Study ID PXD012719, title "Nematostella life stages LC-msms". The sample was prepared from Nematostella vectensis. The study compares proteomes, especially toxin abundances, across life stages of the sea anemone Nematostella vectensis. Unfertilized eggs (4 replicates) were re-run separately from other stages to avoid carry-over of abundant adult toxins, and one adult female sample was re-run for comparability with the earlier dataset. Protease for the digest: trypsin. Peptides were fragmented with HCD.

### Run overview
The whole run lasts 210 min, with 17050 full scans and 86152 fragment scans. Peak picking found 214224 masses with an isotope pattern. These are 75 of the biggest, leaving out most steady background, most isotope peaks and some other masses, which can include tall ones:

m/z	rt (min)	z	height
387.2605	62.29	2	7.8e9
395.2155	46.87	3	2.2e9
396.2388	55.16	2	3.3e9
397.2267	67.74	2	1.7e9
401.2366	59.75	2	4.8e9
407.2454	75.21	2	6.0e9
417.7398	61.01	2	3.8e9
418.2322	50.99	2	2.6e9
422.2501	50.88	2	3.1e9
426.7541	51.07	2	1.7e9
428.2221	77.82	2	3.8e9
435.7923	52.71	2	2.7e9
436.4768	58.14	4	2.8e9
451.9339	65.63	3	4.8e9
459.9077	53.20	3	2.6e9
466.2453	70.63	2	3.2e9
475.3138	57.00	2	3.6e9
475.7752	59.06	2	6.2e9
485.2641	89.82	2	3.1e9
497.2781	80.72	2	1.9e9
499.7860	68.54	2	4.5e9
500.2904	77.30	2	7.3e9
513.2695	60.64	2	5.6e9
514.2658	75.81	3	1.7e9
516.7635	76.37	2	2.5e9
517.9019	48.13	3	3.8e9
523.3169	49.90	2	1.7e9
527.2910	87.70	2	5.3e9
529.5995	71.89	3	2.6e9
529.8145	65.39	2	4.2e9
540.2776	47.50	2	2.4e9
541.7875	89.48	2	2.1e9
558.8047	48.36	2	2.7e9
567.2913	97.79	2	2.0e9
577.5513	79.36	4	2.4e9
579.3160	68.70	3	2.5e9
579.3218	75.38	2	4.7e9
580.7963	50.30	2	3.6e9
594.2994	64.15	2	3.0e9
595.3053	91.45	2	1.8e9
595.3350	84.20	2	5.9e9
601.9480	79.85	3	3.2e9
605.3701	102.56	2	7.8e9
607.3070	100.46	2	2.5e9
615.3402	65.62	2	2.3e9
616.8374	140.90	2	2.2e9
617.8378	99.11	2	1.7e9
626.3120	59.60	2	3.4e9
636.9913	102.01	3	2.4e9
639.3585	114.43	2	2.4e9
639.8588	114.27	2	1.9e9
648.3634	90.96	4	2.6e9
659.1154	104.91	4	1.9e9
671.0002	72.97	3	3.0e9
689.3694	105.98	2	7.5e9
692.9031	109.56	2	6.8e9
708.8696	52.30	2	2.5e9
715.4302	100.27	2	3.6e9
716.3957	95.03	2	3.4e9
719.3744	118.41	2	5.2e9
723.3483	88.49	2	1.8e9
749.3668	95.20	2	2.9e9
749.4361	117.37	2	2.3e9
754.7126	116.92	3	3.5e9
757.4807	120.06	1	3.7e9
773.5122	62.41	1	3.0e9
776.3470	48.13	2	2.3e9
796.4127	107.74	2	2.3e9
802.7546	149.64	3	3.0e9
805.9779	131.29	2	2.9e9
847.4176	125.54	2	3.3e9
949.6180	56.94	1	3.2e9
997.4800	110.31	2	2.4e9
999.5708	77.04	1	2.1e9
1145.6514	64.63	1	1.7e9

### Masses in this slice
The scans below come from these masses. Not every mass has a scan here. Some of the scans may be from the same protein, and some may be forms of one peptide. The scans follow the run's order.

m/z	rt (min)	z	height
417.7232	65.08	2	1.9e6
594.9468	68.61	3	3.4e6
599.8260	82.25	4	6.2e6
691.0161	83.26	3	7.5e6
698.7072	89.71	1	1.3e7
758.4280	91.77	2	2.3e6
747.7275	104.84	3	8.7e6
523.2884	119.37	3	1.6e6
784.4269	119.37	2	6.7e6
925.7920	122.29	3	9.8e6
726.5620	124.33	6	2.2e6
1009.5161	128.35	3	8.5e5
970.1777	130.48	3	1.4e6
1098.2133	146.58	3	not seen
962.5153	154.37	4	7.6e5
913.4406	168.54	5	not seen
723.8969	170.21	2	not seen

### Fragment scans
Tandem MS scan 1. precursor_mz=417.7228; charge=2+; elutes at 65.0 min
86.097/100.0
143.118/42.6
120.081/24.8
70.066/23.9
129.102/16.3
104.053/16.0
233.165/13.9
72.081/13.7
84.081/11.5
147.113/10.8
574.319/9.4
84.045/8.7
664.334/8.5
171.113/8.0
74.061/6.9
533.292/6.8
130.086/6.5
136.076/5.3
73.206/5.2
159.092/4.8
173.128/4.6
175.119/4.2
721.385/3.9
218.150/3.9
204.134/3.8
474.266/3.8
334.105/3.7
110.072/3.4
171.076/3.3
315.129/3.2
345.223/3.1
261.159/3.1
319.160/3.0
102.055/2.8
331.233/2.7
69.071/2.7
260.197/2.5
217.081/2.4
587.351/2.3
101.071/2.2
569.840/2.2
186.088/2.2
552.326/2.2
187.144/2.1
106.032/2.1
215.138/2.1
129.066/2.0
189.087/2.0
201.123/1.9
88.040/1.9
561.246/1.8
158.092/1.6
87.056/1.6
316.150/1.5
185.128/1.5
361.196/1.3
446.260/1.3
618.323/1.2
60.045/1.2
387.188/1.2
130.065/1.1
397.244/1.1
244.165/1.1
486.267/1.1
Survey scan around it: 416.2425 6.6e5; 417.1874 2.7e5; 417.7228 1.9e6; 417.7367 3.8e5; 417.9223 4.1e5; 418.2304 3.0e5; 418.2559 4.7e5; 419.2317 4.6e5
Proposed sequence: GLMSDLAK
Certainty: firm
Protein: Dynein heavy chain, cytoplasmic (NEMVEDRAFT_v1g241316, A7RXA1)
Annotation: [(147.113, "y1"), (218.150, "y2"), (331.233, "y3"), (446.260, "y4"), (533.292, "y5"), (664.334, "y6"), (171.113, "b2"), (129.102, "y1-H2O"), (130.086, "y1-NH3"), (201.123, "y2-NH3"), (143.118, "a2"), (185.128, "int. LA"), (316.150, "int. SDL"), (334.105, "int. MSD"), (387.188, "int. SDLA"), (60.045, "immonium S"), (84.081, "immonium K-NH3"), (86.097, "immonium L/I"), (88.040, "immonium D"), (104.053, "immonium M")]
Probably mixed in: INRPAIIEGLR [z=3] - y1 175.119, y3 345.223, y4 474.266, b5 552.326, y5 587.351

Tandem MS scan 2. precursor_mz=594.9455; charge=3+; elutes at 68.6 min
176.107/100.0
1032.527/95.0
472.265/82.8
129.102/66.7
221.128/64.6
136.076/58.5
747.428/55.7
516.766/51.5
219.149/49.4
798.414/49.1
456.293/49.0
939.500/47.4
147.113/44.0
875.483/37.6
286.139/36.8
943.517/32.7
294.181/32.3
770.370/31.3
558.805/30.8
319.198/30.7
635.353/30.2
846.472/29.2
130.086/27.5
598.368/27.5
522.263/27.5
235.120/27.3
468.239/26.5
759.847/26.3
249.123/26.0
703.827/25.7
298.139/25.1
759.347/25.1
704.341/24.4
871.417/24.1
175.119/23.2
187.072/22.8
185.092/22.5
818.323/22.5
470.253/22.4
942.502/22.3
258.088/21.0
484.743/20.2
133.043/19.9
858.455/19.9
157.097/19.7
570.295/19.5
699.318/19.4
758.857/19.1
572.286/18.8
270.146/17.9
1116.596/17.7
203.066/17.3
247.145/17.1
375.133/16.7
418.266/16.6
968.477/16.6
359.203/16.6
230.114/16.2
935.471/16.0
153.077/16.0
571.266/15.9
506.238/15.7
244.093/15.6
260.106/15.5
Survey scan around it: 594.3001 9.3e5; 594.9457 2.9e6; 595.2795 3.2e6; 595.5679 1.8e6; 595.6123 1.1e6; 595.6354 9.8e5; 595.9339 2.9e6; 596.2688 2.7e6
Proposed sequence: FTQDMQPHYIYSPR
Certainty: firm
Protein: Dynein heavy chain, cytoplasmic (NEMVEDRAFT_v1g241316, A7RXA1)
Annotation: [(175.119, "y1"), (359.203, "y3"), (522.263, "y4"), (635.353, "y5"), (798.414, "y6"), (935.471, "y7"), (468.239, "y7^2+"), (1032.527, "y8"), (516.766, "y8^2+"), (703.827, "y11^2+"), (249.123, "b2"), (572.286, "y9-NH3^2+"), (758.857, "y12-H2O^2+"), (759.347, "y12-NH3^2+"), (221.128, "a2"), (375.133, "int. QDM"), (136.076, "immonium Y"), (759.847, "y12-NH3^2+ M+1")]

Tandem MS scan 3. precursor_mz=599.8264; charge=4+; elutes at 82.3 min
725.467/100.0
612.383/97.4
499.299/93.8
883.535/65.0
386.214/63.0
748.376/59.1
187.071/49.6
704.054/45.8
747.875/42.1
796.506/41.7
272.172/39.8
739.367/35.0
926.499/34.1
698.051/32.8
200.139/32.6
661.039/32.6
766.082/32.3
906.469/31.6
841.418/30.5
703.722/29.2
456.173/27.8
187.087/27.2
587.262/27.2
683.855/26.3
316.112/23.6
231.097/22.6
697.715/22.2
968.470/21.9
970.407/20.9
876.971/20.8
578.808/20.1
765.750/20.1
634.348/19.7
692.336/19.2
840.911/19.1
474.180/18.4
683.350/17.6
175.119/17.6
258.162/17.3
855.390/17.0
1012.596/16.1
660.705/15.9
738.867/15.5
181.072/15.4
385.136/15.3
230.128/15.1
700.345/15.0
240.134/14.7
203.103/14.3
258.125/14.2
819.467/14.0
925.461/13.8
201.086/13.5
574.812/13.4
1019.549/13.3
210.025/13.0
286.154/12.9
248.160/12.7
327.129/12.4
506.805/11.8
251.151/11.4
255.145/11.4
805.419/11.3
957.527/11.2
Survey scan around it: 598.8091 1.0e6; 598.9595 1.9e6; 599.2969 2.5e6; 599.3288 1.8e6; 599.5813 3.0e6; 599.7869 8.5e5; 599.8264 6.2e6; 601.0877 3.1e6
Proposed sequence: VWEKVDELKERPWLSVQPR at M+2
Certainty: good
Protein: Dynein heavy chain, cytoplasmic (NEMVEDRAFT_v1g241316, A7RXA1)
Annotation: [(175.119, "y1"), (272.172, "y2"), (499.299, "y4"), (634.348, "y10^2+"), (819.467, "y13^2+"), (876.971, "y14^2+"), (926.499, "y15^2+"), (660.705, "y16^3+"), (703.722, "y17^3+"), (765.750, "y18^3+"), (286.154, "b2"), (255.145, "y2-NH3"), (258.162, "a2"), (661.039, "y16^3+ M+1"), (704.054, "y17^3+ M+1"), (766.082, "y18^3+ M+1")]

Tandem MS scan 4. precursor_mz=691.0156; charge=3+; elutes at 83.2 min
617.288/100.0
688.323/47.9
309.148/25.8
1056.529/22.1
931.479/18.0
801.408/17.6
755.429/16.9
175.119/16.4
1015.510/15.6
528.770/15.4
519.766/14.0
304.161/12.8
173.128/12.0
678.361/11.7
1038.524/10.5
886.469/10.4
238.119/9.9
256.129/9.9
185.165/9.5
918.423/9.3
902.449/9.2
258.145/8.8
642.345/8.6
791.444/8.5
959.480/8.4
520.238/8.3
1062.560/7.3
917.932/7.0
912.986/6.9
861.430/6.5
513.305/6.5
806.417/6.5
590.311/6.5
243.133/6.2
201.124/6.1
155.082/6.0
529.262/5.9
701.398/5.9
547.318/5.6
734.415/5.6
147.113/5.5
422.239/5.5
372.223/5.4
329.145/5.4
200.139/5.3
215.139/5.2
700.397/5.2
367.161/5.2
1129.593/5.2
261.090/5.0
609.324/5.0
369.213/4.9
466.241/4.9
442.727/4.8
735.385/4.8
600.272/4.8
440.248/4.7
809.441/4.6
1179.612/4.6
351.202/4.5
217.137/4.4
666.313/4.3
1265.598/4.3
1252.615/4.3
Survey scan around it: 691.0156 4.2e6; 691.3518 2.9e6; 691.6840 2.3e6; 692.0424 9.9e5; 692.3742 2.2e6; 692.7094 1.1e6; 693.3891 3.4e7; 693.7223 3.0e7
Proposed sequence: AKEALELMEPGTLAPSEER
Certainty: firm
Protein: Dynein heavy chain, cytoplasmic (NEMVEDRAFT_v1g241316, A7RXA1)
Annotation: [(175.119, "y1"), (304.161, "y2"), (520.238, "y4"), (617.288, "y5"), (309.148, "y5^2+"), (688.323, "y6"), (801.408, "y7"), (902.449, "y8"), (959.480, "y9"), (1056.529, "y10"), (528.770, "y10^2+"), (200.139, "b2"), (513.305, "b5"), (642.345, "b6"), (755.429, "b7"), (886.469, "b8"), (1015.510, "b9"), (442.727, "y8-H2O^2+"), (1038.524, "y10-H2O"), (519.766, "y10-H2O^2+"), (369.213, "b7-H2O^2+"), (1252.615, "b12-H2O"), (155.082, "int. PG"), (215.139, "int. TL"), (238.119, "int. PGT-H2O"), (243.133, "int. LE"), (256.129, "int. PGT"), (258.145, "int. KE"), (261.090, "int. ME"), (440.248, "int. PGTLA")]

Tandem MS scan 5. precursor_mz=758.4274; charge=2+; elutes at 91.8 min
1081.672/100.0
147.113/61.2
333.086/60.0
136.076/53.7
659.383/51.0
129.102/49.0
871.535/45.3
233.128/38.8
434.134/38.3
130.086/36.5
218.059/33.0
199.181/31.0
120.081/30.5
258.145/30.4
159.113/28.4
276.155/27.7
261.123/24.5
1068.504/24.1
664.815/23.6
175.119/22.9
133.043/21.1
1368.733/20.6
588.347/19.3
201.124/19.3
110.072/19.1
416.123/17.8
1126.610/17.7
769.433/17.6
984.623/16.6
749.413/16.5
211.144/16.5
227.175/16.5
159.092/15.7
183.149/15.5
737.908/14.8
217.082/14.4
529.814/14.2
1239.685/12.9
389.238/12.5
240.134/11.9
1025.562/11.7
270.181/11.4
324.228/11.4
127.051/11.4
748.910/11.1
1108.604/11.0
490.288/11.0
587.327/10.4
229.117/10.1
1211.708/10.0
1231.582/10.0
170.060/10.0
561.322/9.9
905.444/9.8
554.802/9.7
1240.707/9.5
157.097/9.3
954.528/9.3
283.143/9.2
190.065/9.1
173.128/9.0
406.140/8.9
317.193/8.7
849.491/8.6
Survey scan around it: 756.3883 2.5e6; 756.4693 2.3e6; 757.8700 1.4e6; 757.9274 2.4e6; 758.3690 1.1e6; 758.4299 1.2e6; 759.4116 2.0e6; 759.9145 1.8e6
Proposed sequence: ILDDDRIIATLEK at M+1
Certainty: firm
Protein: Dynein heavy chain, cytoplasmic (NEMVEDRAFT_v1g241316, A7RXA1)
Annotation: [(147.113, "y1"), (276.155, "y2"), (389.238, "y3"), (490.288, "y4"), (561.322, "y5"), (529.814, "y9^2+"), (587.327, "y10^2+"), (227.175, "b2"), (954.528, "b8"), (1025.562, "b9"), (1126.610, "b10"), (1239.685, "b11"), (1368.733, "b12"), (129.102, "y1-H2O"), (130.086, "y1-NH3"), (258.145, "y2-H2O"), (1108.604, "b10-H2O"), (554.802, "b10-H2O^2+"), (199.181, "a2"), (749.413, "parent-NH3^2+")]

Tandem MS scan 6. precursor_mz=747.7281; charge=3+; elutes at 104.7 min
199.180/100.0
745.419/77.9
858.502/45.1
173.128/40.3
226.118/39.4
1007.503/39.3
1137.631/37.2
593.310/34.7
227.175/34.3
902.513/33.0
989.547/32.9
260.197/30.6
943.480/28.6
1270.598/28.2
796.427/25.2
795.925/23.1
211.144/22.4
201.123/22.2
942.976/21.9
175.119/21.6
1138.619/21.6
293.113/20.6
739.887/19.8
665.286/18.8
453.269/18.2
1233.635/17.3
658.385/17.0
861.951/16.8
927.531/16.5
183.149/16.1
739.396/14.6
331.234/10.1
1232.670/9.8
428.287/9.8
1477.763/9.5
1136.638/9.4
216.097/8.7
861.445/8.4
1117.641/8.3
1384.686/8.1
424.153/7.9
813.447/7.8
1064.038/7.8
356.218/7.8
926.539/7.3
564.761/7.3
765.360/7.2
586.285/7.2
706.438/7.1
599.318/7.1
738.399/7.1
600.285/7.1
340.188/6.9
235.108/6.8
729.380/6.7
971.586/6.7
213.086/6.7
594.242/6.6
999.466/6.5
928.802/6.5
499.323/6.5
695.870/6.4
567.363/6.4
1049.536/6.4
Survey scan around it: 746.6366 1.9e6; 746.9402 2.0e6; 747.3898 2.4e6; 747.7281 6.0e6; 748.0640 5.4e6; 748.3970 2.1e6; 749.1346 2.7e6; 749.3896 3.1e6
Proposed sequence: SISQYKEEYAALISQAQAIK
Certainty: good
Protein: Dynein heavy chain, cytoplasmic (NEMVEDRAFT_v1g241316, A7RXA1)
Annotation: [(260.197, "y2"), (331.234, "y3"), (658.385, "y6"), (745.419, "y7"), (858.502, "y8"), (971.586, "y9"), (201.123, "b2"), (564.761, "b9^2+"), (600.285, "b10^2+"), (1270.598, "b11"), (739.887, "b13-H2O^2+"), (173.128, "a2")]
Probably mixed in: IIEYMISSADKSPLVSMTVR [z=3] - y1 175.119, b2 227.175, b3 356.218, y5 593.310, y8 902.513, y9 989.547, y10 1117.641, y11 1232.670, y14 1477.763

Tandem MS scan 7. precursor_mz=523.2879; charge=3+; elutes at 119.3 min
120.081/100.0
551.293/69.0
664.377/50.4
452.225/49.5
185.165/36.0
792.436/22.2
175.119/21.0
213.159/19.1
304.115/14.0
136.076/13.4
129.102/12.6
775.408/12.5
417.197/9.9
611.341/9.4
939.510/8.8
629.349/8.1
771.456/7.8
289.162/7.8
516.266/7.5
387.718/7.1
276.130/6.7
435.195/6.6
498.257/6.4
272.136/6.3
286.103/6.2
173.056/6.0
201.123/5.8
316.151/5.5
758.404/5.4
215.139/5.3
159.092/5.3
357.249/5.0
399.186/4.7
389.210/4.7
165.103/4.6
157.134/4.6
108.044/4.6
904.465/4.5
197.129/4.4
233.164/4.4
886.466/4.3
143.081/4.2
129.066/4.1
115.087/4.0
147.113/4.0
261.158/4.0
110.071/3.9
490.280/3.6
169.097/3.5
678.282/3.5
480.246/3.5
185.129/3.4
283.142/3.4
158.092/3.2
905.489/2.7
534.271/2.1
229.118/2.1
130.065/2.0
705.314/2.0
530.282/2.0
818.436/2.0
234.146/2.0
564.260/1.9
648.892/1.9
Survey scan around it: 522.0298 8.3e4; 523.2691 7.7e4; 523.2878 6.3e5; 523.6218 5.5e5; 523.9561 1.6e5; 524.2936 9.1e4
Proposed sequence: VLTSDLFQIVYNR
Certainty: firm
Protein: Dynein heavy chain, cytoplasmic (NEMVEDRAFT_v1g241316, A7RXA1)
Annotation: [(175.119, "y1"), (289.162, "y2"), (452.225, "y3"), (551.293, "y4"), (664.377, "y5"), (792.436, "y6"), (939.510, "y7"), (213.159, "b2"), (516.266, "b5"), (629.349, "b6"), (158.092, "y1-NH3"), (272.136, "y2-NH3"), (435.195, "y3-NH3"), (534.271, "y4-NH3"), (775.408, "y6-NH3"), (498.257, "b5-H2O"), (611.341, "b6-H2O"), (758.404, "b7-H2O"), (886.466, "b8-H2O"), (185.165, "a2"), (197.129, "int. LT-H2O"), (201.123, "int. DL-CO"), (215.139, "int. LT"), (229.118, "int. DL"), (233.164, "int. LF-CO"), (261.158, "int. LF"), (286.103, "int. TSD-H2O"), (304.115, "int. TSD"), (316.151, "int. SDL"), (417.197, "int. LTSD"), (120.081, "immonium F"), (136.076, "immonium Y")]

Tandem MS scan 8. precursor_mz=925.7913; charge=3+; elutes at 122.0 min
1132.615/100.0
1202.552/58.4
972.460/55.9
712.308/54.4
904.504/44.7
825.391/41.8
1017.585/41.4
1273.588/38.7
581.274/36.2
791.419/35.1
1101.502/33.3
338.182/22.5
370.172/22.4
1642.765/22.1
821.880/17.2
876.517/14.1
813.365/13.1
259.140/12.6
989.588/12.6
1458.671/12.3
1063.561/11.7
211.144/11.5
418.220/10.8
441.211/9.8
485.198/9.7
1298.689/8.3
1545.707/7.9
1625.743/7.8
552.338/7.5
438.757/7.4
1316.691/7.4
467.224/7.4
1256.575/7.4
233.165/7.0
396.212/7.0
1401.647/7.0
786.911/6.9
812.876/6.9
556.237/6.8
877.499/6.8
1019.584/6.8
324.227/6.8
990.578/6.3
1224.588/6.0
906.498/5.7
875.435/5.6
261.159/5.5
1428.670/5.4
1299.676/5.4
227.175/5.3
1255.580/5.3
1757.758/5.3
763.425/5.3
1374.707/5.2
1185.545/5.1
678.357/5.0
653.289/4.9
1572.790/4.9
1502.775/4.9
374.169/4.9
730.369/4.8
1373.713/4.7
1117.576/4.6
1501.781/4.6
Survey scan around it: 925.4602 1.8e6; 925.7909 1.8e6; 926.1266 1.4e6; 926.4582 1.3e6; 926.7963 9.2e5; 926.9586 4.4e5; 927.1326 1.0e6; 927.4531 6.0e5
Proposed sequence: FNRYPLIIDPSGQATEFIMNEYR at M+1
Certainty: firm
Protein: Dynein heavy chain, cytoplasmic (NEMVEDRAFT_v1g241316, A7RXA1)
Annotation: [(338.182, "y2"), (467.224, "y3"), (712.308, "y5"), (825.391, "y6"), (972.460, "y7"), (1101.502, "y8"), (1202.552, "y9"), (1273.588, "y10"), (1401.647, "y11"), (1458.671, "y12"), (1545.707, "y13"), (1642.765, "y14"), (821.880, "y14^2+"), (418.220, "b3"), (791.419, "b6"), (396.212, "b6^2+"), (904.504, "b7"), (1017.585, "b8"), (1132.615, "b9"), (1316.691, "b11"), (1373.713, "b12"), (1501.781, "b13"), (786.911, "b14^2+"), (1255.580, "y10-H2O"), (812.876, "y14-H2O^2+"), (813.365, "y14-NH3^2+"), (1298.689, "b11-H2O"), (1299.676, "b11-NH3"), (678.357, "b12-H2O^2+"), (763.425, "a6"), (989.588, "a8"), (211.144, "int. PL"), (227.175, "int. LI"), (233.165, "int. FI-CO"), (261.159, "int. FI"), (324.227, "int. PLI"), (370.172, "int. PSGQ"), (441.211, "int. PSGQA"), (552.338, "int. PLIID"), (1256.575, "y10-H2O M+1"), (1374.707, "b12 M+1"), (1502.775, "b13 M+1")]

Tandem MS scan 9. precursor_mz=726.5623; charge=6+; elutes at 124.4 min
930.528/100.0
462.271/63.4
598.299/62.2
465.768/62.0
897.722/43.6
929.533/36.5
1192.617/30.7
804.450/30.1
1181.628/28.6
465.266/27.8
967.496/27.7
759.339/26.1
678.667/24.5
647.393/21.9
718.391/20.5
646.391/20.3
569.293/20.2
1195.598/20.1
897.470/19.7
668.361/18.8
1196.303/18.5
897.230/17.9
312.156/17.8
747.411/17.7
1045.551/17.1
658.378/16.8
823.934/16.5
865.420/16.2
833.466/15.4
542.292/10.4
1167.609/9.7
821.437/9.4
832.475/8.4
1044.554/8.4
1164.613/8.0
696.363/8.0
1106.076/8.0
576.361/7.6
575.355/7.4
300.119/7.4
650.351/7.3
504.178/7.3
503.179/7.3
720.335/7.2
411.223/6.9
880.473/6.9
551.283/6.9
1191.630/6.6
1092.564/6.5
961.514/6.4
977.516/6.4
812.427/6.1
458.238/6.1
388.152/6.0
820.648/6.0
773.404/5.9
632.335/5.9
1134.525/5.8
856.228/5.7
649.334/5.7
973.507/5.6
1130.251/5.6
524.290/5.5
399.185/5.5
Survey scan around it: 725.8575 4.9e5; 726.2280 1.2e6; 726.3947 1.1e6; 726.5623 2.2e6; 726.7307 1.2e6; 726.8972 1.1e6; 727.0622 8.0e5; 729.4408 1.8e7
Proposed sequence: VASPDVVVPTLDTVRHETLLYTWLAEHKPLVLC(cam)GPPGSGK at M+2
Certainty: tentative
Protein: Dynein heavy chain, cytoplasmic (NEMVEDRAFT_v1g241316, A7RXA1), if the peptide is right
Annotation: [(542.292, "y6"), (759.339, "y8"), (1181.628, "y12"), (823.934, "y16^2+"), (880.473, "y17^2+"), (973.507, "y18^2+"), (649.334, "y18^3+"), (569.293, "b6"), (668.361, "b7"), (524.290, "y6-H2O"), (1164.613, "y12-NH3"), (551.283, "b6-H2O"), (650.351, "b7-H2O")]

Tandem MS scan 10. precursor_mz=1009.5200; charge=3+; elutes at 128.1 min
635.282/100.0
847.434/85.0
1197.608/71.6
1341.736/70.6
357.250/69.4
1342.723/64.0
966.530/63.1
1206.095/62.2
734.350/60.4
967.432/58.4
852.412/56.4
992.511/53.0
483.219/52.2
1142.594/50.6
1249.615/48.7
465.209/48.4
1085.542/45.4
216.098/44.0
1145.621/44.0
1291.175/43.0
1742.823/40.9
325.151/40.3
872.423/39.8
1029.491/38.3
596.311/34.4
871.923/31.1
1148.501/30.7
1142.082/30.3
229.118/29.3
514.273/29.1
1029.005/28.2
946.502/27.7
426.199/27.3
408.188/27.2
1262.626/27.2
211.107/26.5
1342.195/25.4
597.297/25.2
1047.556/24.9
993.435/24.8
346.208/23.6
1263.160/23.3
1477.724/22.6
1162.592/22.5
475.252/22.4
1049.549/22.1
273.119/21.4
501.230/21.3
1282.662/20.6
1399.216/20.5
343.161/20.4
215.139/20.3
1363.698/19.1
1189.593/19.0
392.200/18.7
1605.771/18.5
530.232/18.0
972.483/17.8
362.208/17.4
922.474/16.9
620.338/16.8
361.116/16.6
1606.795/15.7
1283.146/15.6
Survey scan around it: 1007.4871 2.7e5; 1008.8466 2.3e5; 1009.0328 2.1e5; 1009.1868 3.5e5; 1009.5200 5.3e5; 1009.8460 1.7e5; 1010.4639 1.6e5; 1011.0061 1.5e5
Proposed sequence: EVNTGIQLLNTVHQDLSDTVLVC(cam)EAQK at M+2
Certainty: firm
Protein: Dynein heavy chain, cytoplasmic (NEMVEDRAFT_v1g241316, A7RXA1)
Annotation: [(346.208, "y3"), (475.252, "y4"), (635.282, "y5"), (734.350, "y6"), (847.434, "y7"), (946.502, "y8"), (1047.556, "y9"), (1162.592, "y10"), (1249.615, "y11"), (1477.724, "y13"), (1605.771, "y14"), (1742.823, "y15"), (871.923, "y15^2+"), (1029.005, "y18^2+"), (1085.542, "y19^2+"), (1142.082, "y20^2+"), (1291.175, "y23^2+"), (229.118, "b2"), (343.161, "b3"), (501.230, "b5"), (1197.608, "y21-NH3^2+"), (1282.662, "y23-NH3^2+"), (211.107, "b2-H2O"), (325.151, "b3-H2O"), (426.199, "b4-H2O"), (483.219, "b5-H2O"), (596.311, "b6-H2O"), (597.297, "b6-NH3"), (216.098, "int. NT"), (273.119, "int. NTG"), (361.116, "int. C(cam)EA"), (872.423, "y15^2+ M+1"), (1142.594, "y20^2+ M+1")]

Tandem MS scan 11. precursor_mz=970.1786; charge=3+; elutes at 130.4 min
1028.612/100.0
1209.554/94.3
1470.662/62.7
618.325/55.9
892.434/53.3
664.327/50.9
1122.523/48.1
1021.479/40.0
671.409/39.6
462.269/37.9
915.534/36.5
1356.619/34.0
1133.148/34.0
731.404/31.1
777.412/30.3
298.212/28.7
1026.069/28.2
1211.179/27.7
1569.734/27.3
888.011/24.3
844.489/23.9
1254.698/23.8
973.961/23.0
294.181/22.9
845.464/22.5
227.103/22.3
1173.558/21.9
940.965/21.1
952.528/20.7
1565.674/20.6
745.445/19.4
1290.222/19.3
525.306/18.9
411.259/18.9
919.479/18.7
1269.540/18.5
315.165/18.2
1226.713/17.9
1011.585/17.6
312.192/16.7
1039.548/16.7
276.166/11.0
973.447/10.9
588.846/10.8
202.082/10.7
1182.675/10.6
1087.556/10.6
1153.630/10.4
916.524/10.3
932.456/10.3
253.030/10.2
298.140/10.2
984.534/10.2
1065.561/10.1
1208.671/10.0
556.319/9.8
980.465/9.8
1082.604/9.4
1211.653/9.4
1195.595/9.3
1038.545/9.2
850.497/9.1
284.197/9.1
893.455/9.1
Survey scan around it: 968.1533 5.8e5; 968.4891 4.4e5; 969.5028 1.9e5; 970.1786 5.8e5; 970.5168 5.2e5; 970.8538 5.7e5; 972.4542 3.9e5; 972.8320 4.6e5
Proposed sequence: AIIIKDNFIPTIVNFSTEDISDSVTR
Certainty: firm
Protein: Dynein heavy chain, cytoplasmic (NEMVEDRAFT_v1g241316, A7RXA1)
Annotation: [(276.166, "y2"), (462.269, "y4"), (664.327, "y6"), (777.412, "y7"), (892.434, "y8"), (1021.479, "y9"), (1122.523, "y10"), (1209.554, "y11"), (1356.619, "y12"), (1470.662, "y13"), (1569.734, "y14"), (940.965, "y17^2+"), (298.212, "b3"), (915.534, "b8"), (1028.612, "b9"), (1226.713, "b11"), (850.497, "b15^2+"), (932.456, "y17-NH3^2+"), (1011.585, "b9-NH3"), (294.181, "int. IPT-H2O"), (312.192, "int. IPT"), (411.259, "int. PTIV"), (525.306, "int. PTIVN")]

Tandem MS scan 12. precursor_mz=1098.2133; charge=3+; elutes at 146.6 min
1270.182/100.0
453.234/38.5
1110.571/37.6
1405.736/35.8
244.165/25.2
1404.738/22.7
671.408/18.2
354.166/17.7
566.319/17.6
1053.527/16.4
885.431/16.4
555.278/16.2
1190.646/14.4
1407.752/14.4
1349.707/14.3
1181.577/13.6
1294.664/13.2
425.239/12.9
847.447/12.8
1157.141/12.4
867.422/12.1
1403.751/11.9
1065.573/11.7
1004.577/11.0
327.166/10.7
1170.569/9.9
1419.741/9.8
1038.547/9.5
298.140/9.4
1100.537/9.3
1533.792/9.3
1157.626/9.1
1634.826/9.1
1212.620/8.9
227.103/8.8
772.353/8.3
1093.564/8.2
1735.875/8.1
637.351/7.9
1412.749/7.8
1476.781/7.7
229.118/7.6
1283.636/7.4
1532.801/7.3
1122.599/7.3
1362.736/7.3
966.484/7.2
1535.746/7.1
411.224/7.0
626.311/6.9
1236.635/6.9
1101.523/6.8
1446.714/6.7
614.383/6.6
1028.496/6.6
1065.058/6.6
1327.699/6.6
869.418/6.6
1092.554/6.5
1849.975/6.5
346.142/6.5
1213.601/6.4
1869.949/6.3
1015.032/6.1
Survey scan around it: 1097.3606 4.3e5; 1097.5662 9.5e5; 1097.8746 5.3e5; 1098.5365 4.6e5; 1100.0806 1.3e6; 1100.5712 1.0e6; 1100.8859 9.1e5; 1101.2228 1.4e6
Proposed sequence: GEKADEAAISEGLNEQEILIQSVYETMVPK at M+1
Certainty: tentative
Runners-up: GEKADEAAISEGLN(deam)EQEILIQSVYETMVPK [speculative]; GEKADEAAISEGLNEQ(deam)EILIQSVYETMVPK [speculative]
Protein: Dynein heavy chain, cytoplasmic (NEMVEDRAFT_v1g241316, A7RXA1)
Annotation, assuming the first: [(244.165, "y2"), (867.422, "y7"), (966.484, "y8"), (1053.527, "y9"), (1181.577, "y10"), (1294.664, "y11"), (1407.752, "y12"), (772.353, "b8"), (885.431, "b9"), (1101.523, "b11"), (298.140, "b3-NH3")]

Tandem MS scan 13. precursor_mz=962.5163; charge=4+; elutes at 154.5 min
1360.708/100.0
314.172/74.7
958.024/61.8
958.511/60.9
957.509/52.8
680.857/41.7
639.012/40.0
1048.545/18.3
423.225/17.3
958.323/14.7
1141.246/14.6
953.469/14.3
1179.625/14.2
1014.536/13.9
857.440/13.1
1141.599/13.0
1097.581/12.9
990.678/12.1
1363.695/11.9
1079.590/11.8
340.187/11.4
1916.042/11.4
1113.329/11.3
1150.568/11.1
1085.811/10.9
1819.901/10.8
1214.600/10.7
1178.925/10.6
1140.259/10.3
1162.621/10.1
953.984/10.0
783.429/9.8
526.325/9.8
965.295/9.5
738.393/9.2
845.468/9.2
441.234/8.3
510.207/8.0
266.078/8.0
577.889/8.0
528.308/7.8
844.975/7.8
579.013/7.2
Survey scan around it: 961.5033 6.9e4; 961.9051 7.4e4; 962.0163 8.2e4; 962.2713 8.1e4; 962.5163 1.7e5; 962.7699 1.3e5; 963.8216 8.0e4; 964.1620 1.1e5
Proposed sequence: IAELEMGLLHLQQNIDIPEITLPIHQYITMMVK at M+2
Certainty: tentative
Runners-up: IAELEMGLLHLQQN(deam)IDIPEITLPIHQYITMMVK at M+1 [speculative]
Protein: Dynein heavy chain, cytoplasmic (NEMVEDRAFT_v1g241316, A7RXA1), if the peptide is right
Annotation, assuming the first: [(1150.568, "y9"), (1360.708, "y11"), (680.857, "y11^2+"), (957.509, "y16^2+"), (1140.259, "y29^3+"), (314.172, "b3"), (857.440, "b8"), (1079.590, "b28^3+"), (340.187, "int. IPE"), (441.234, "int. PEIT")]

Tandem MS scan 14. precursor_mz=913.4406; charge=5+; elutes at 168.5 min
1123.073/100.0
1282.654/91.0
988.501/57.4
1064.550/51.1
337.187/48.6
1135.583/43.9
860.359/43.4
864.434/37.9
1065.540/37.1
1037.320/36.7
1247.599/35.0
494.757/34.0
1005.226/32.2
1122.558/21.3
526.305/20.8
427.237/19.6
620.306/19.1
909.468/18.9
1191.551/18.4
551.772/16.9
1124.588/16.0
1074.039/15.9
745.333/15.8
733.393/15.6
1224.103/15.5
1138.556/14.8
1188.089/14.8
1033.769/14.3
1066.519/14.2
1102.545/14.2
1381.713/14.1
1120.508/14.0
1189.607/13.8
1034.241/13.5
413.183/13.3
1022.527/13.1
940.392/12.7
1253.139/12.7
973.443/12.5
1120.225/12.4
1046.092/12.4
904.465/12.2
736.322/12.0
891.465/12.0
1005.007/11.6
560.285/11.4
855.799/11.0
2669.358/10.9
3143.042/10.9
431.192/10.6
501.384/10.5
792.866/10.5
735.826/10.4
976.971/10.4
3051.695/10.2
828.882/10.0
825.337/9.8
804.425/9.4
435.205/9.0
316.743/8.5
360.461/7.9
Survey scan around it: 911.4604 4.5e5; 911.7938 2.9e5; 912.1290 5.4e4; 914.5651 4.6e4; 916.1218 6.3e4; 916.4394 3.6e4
Proposed sequence: EGLMLDSSEELYKWFTQQVMTNLHVVFTMNPSSEGLKDR at M+3
Certainty: speculative
Runners-up: EGLMLDSSEELYKWFTQ(deam)QVMTNLHVVFTMNPSSEGLKDR at M+2 [speculative]; EGLMLDSSEELYKWFTQQ(deam)VMTNLHVVFTMNPSSEGLKDR at M+2 [speculative]
Protein: Dynein heavy chain, cytoplasmic (NEMVEDRAFT_v1g241316, A7RXA1), if the peptide is right
Annotation, assuming the first: [(804.425, "y7"), (891.465, "y8"), (988.501, "y9"), (494.757, "y9^2+"), (1102.545, "y10"), (551.772, "y10^2+"), (1022.527, "y18^2+"), (1138.556, "y20^2+"), (1188.089, "y21^2+"), (431.192, "b4"), (1191.551, "b30^3+"), (413.183, "b4-H2O")]

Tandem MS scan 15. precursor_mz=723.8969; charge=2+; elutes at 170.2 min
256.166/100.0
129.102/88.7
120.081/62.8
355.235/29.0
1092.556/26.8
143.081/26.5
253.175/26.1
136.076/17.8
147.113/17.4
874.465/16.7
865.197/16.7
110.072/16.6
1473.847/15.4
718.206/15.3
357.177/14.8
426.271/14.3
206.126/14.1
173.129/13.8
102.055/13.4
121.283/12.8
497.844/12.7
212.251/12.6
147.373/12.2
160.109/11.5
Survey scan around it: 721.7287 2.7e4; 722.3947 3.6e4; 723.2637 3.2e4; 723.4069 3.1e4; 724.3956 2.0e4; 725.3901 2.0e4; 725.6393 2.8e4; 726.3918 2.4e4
Proposed sequence: (carb)-VLVAFEELQDLK
Certainty: good
Protein: Dynein heavy chain, cytoplasmic (NEMVEDRAFT_v1g241316, A7RXA1)
Annotation: [(147.113, "y1"), (1092.556, "y9"), (143.081, "b1"), (256.166, "b2"), (355.235, "b3"), (426.271, "b4"), (129.102, "y1-H2O"), (357.177, "int. LQD"), (102.055, "immonium E"), (120.081, "immonium F")]

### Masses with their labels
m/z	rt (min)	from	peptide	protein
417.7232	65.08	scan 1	GLMSDLAK	Dynein heavy chain, cytoplasmic (A7RXA1)
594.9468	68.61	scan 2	FTQDMQPHYIYSPR	Dynein heavy chain, cytoplasmic (A7RXA1)
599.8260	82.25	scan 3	VWEKVDELKERPWLSVQPR at M+2	Dynein heavy chain, cytoplasmic (A7RXA1)
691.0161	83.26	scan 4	AKEALELMEPGTLAPSEER	Dynein heavy chain, cytoplasmic (A7RXA1)
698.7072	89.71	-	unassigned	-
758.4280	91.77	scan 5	ILDDDRIIATLEK at M+1	Dynein heavy chain, cytoplasmic (A7RXA1)
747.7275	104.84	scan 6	SISQYKEEYAALISQAQAIK	Dynein heavy chain, cytoplasmic (A7RXA1)
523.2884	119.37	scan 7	VLTSDLFQIVYNR	Dynein heavy chain, cytoplasmic (A7RXA1)
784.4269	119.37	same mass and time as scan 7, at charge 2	VLTSDLFQIVYNR	Dynein heavy chain, cytoplasmic (A7RXA1)
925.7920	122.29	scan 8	FNRYPLIIDPSGQATEFIMNEYR at M+1	Dynein heavy chain, cytoplasmic (A7RXA1)
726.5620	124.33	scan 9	VASPDVVVPTLDTVRHETLLYTWLAEHKPLVLC(cam)GPPGSGK at M+2 (uncertain)	Dynein heavy chain, cytoplasmic (A7RXA1), if the peptide is right
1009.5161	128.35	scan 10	EVNTGIQLLNTVHQDLSDTVLVC(cam)EAQK at M+2	Dynein heavy chain, cytoplasmic (A7RXA1)
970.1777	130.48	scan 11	AIIIKDNFIPTIVNFSTEDISDSVTR	Dynein heavy chain, cytoplasmic (A7RXA1)
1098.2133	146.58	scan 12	GEKADEAAISEGLNEQEILIQSVYETMVPK at M+1 (uncertain)	Dynein heavy chain, cytoplasmic (A7RXA1)
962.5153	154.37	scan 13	IAELEMGLLHLQQNIDIPEITLPIHQYITMMVK at M+2 (uncertain)	Dynein heavy chain, cytoplasmic (A7RXA1), if the peptide is right
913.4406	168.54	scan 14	EGLMLDSSEELYKWFTQQVMTNLHVVFTMNPSSEGLKDR at M+3 (only a guess)	Dynein heavy chain, cytoplasmic (A7RXA1), if the peptide is right
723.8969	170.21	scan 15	(carb)-VLVAFEELQDLK	Dynein heavy chain, cytoplasmic (A7RXA1)

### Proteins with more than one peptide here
- Scans 1, 2, 3, 4, 5, 6, 7, 8, 10, 11, 12 and 15: 12 peptides of Dynein heavy chain, cytoplasmic (NEMVEDRAFT_v1g241316, A7RXA1). These scans cover residues 1306-1336, 1345-1363, 2121-2150, 2784-2797, 3340-3365, 3443-3462, 3583-3605, 3760-3772, 3858-3870, 4417-4443 and 4451-4458 of its 4655 residues. Scans 9, 13 and 14 may belong here too.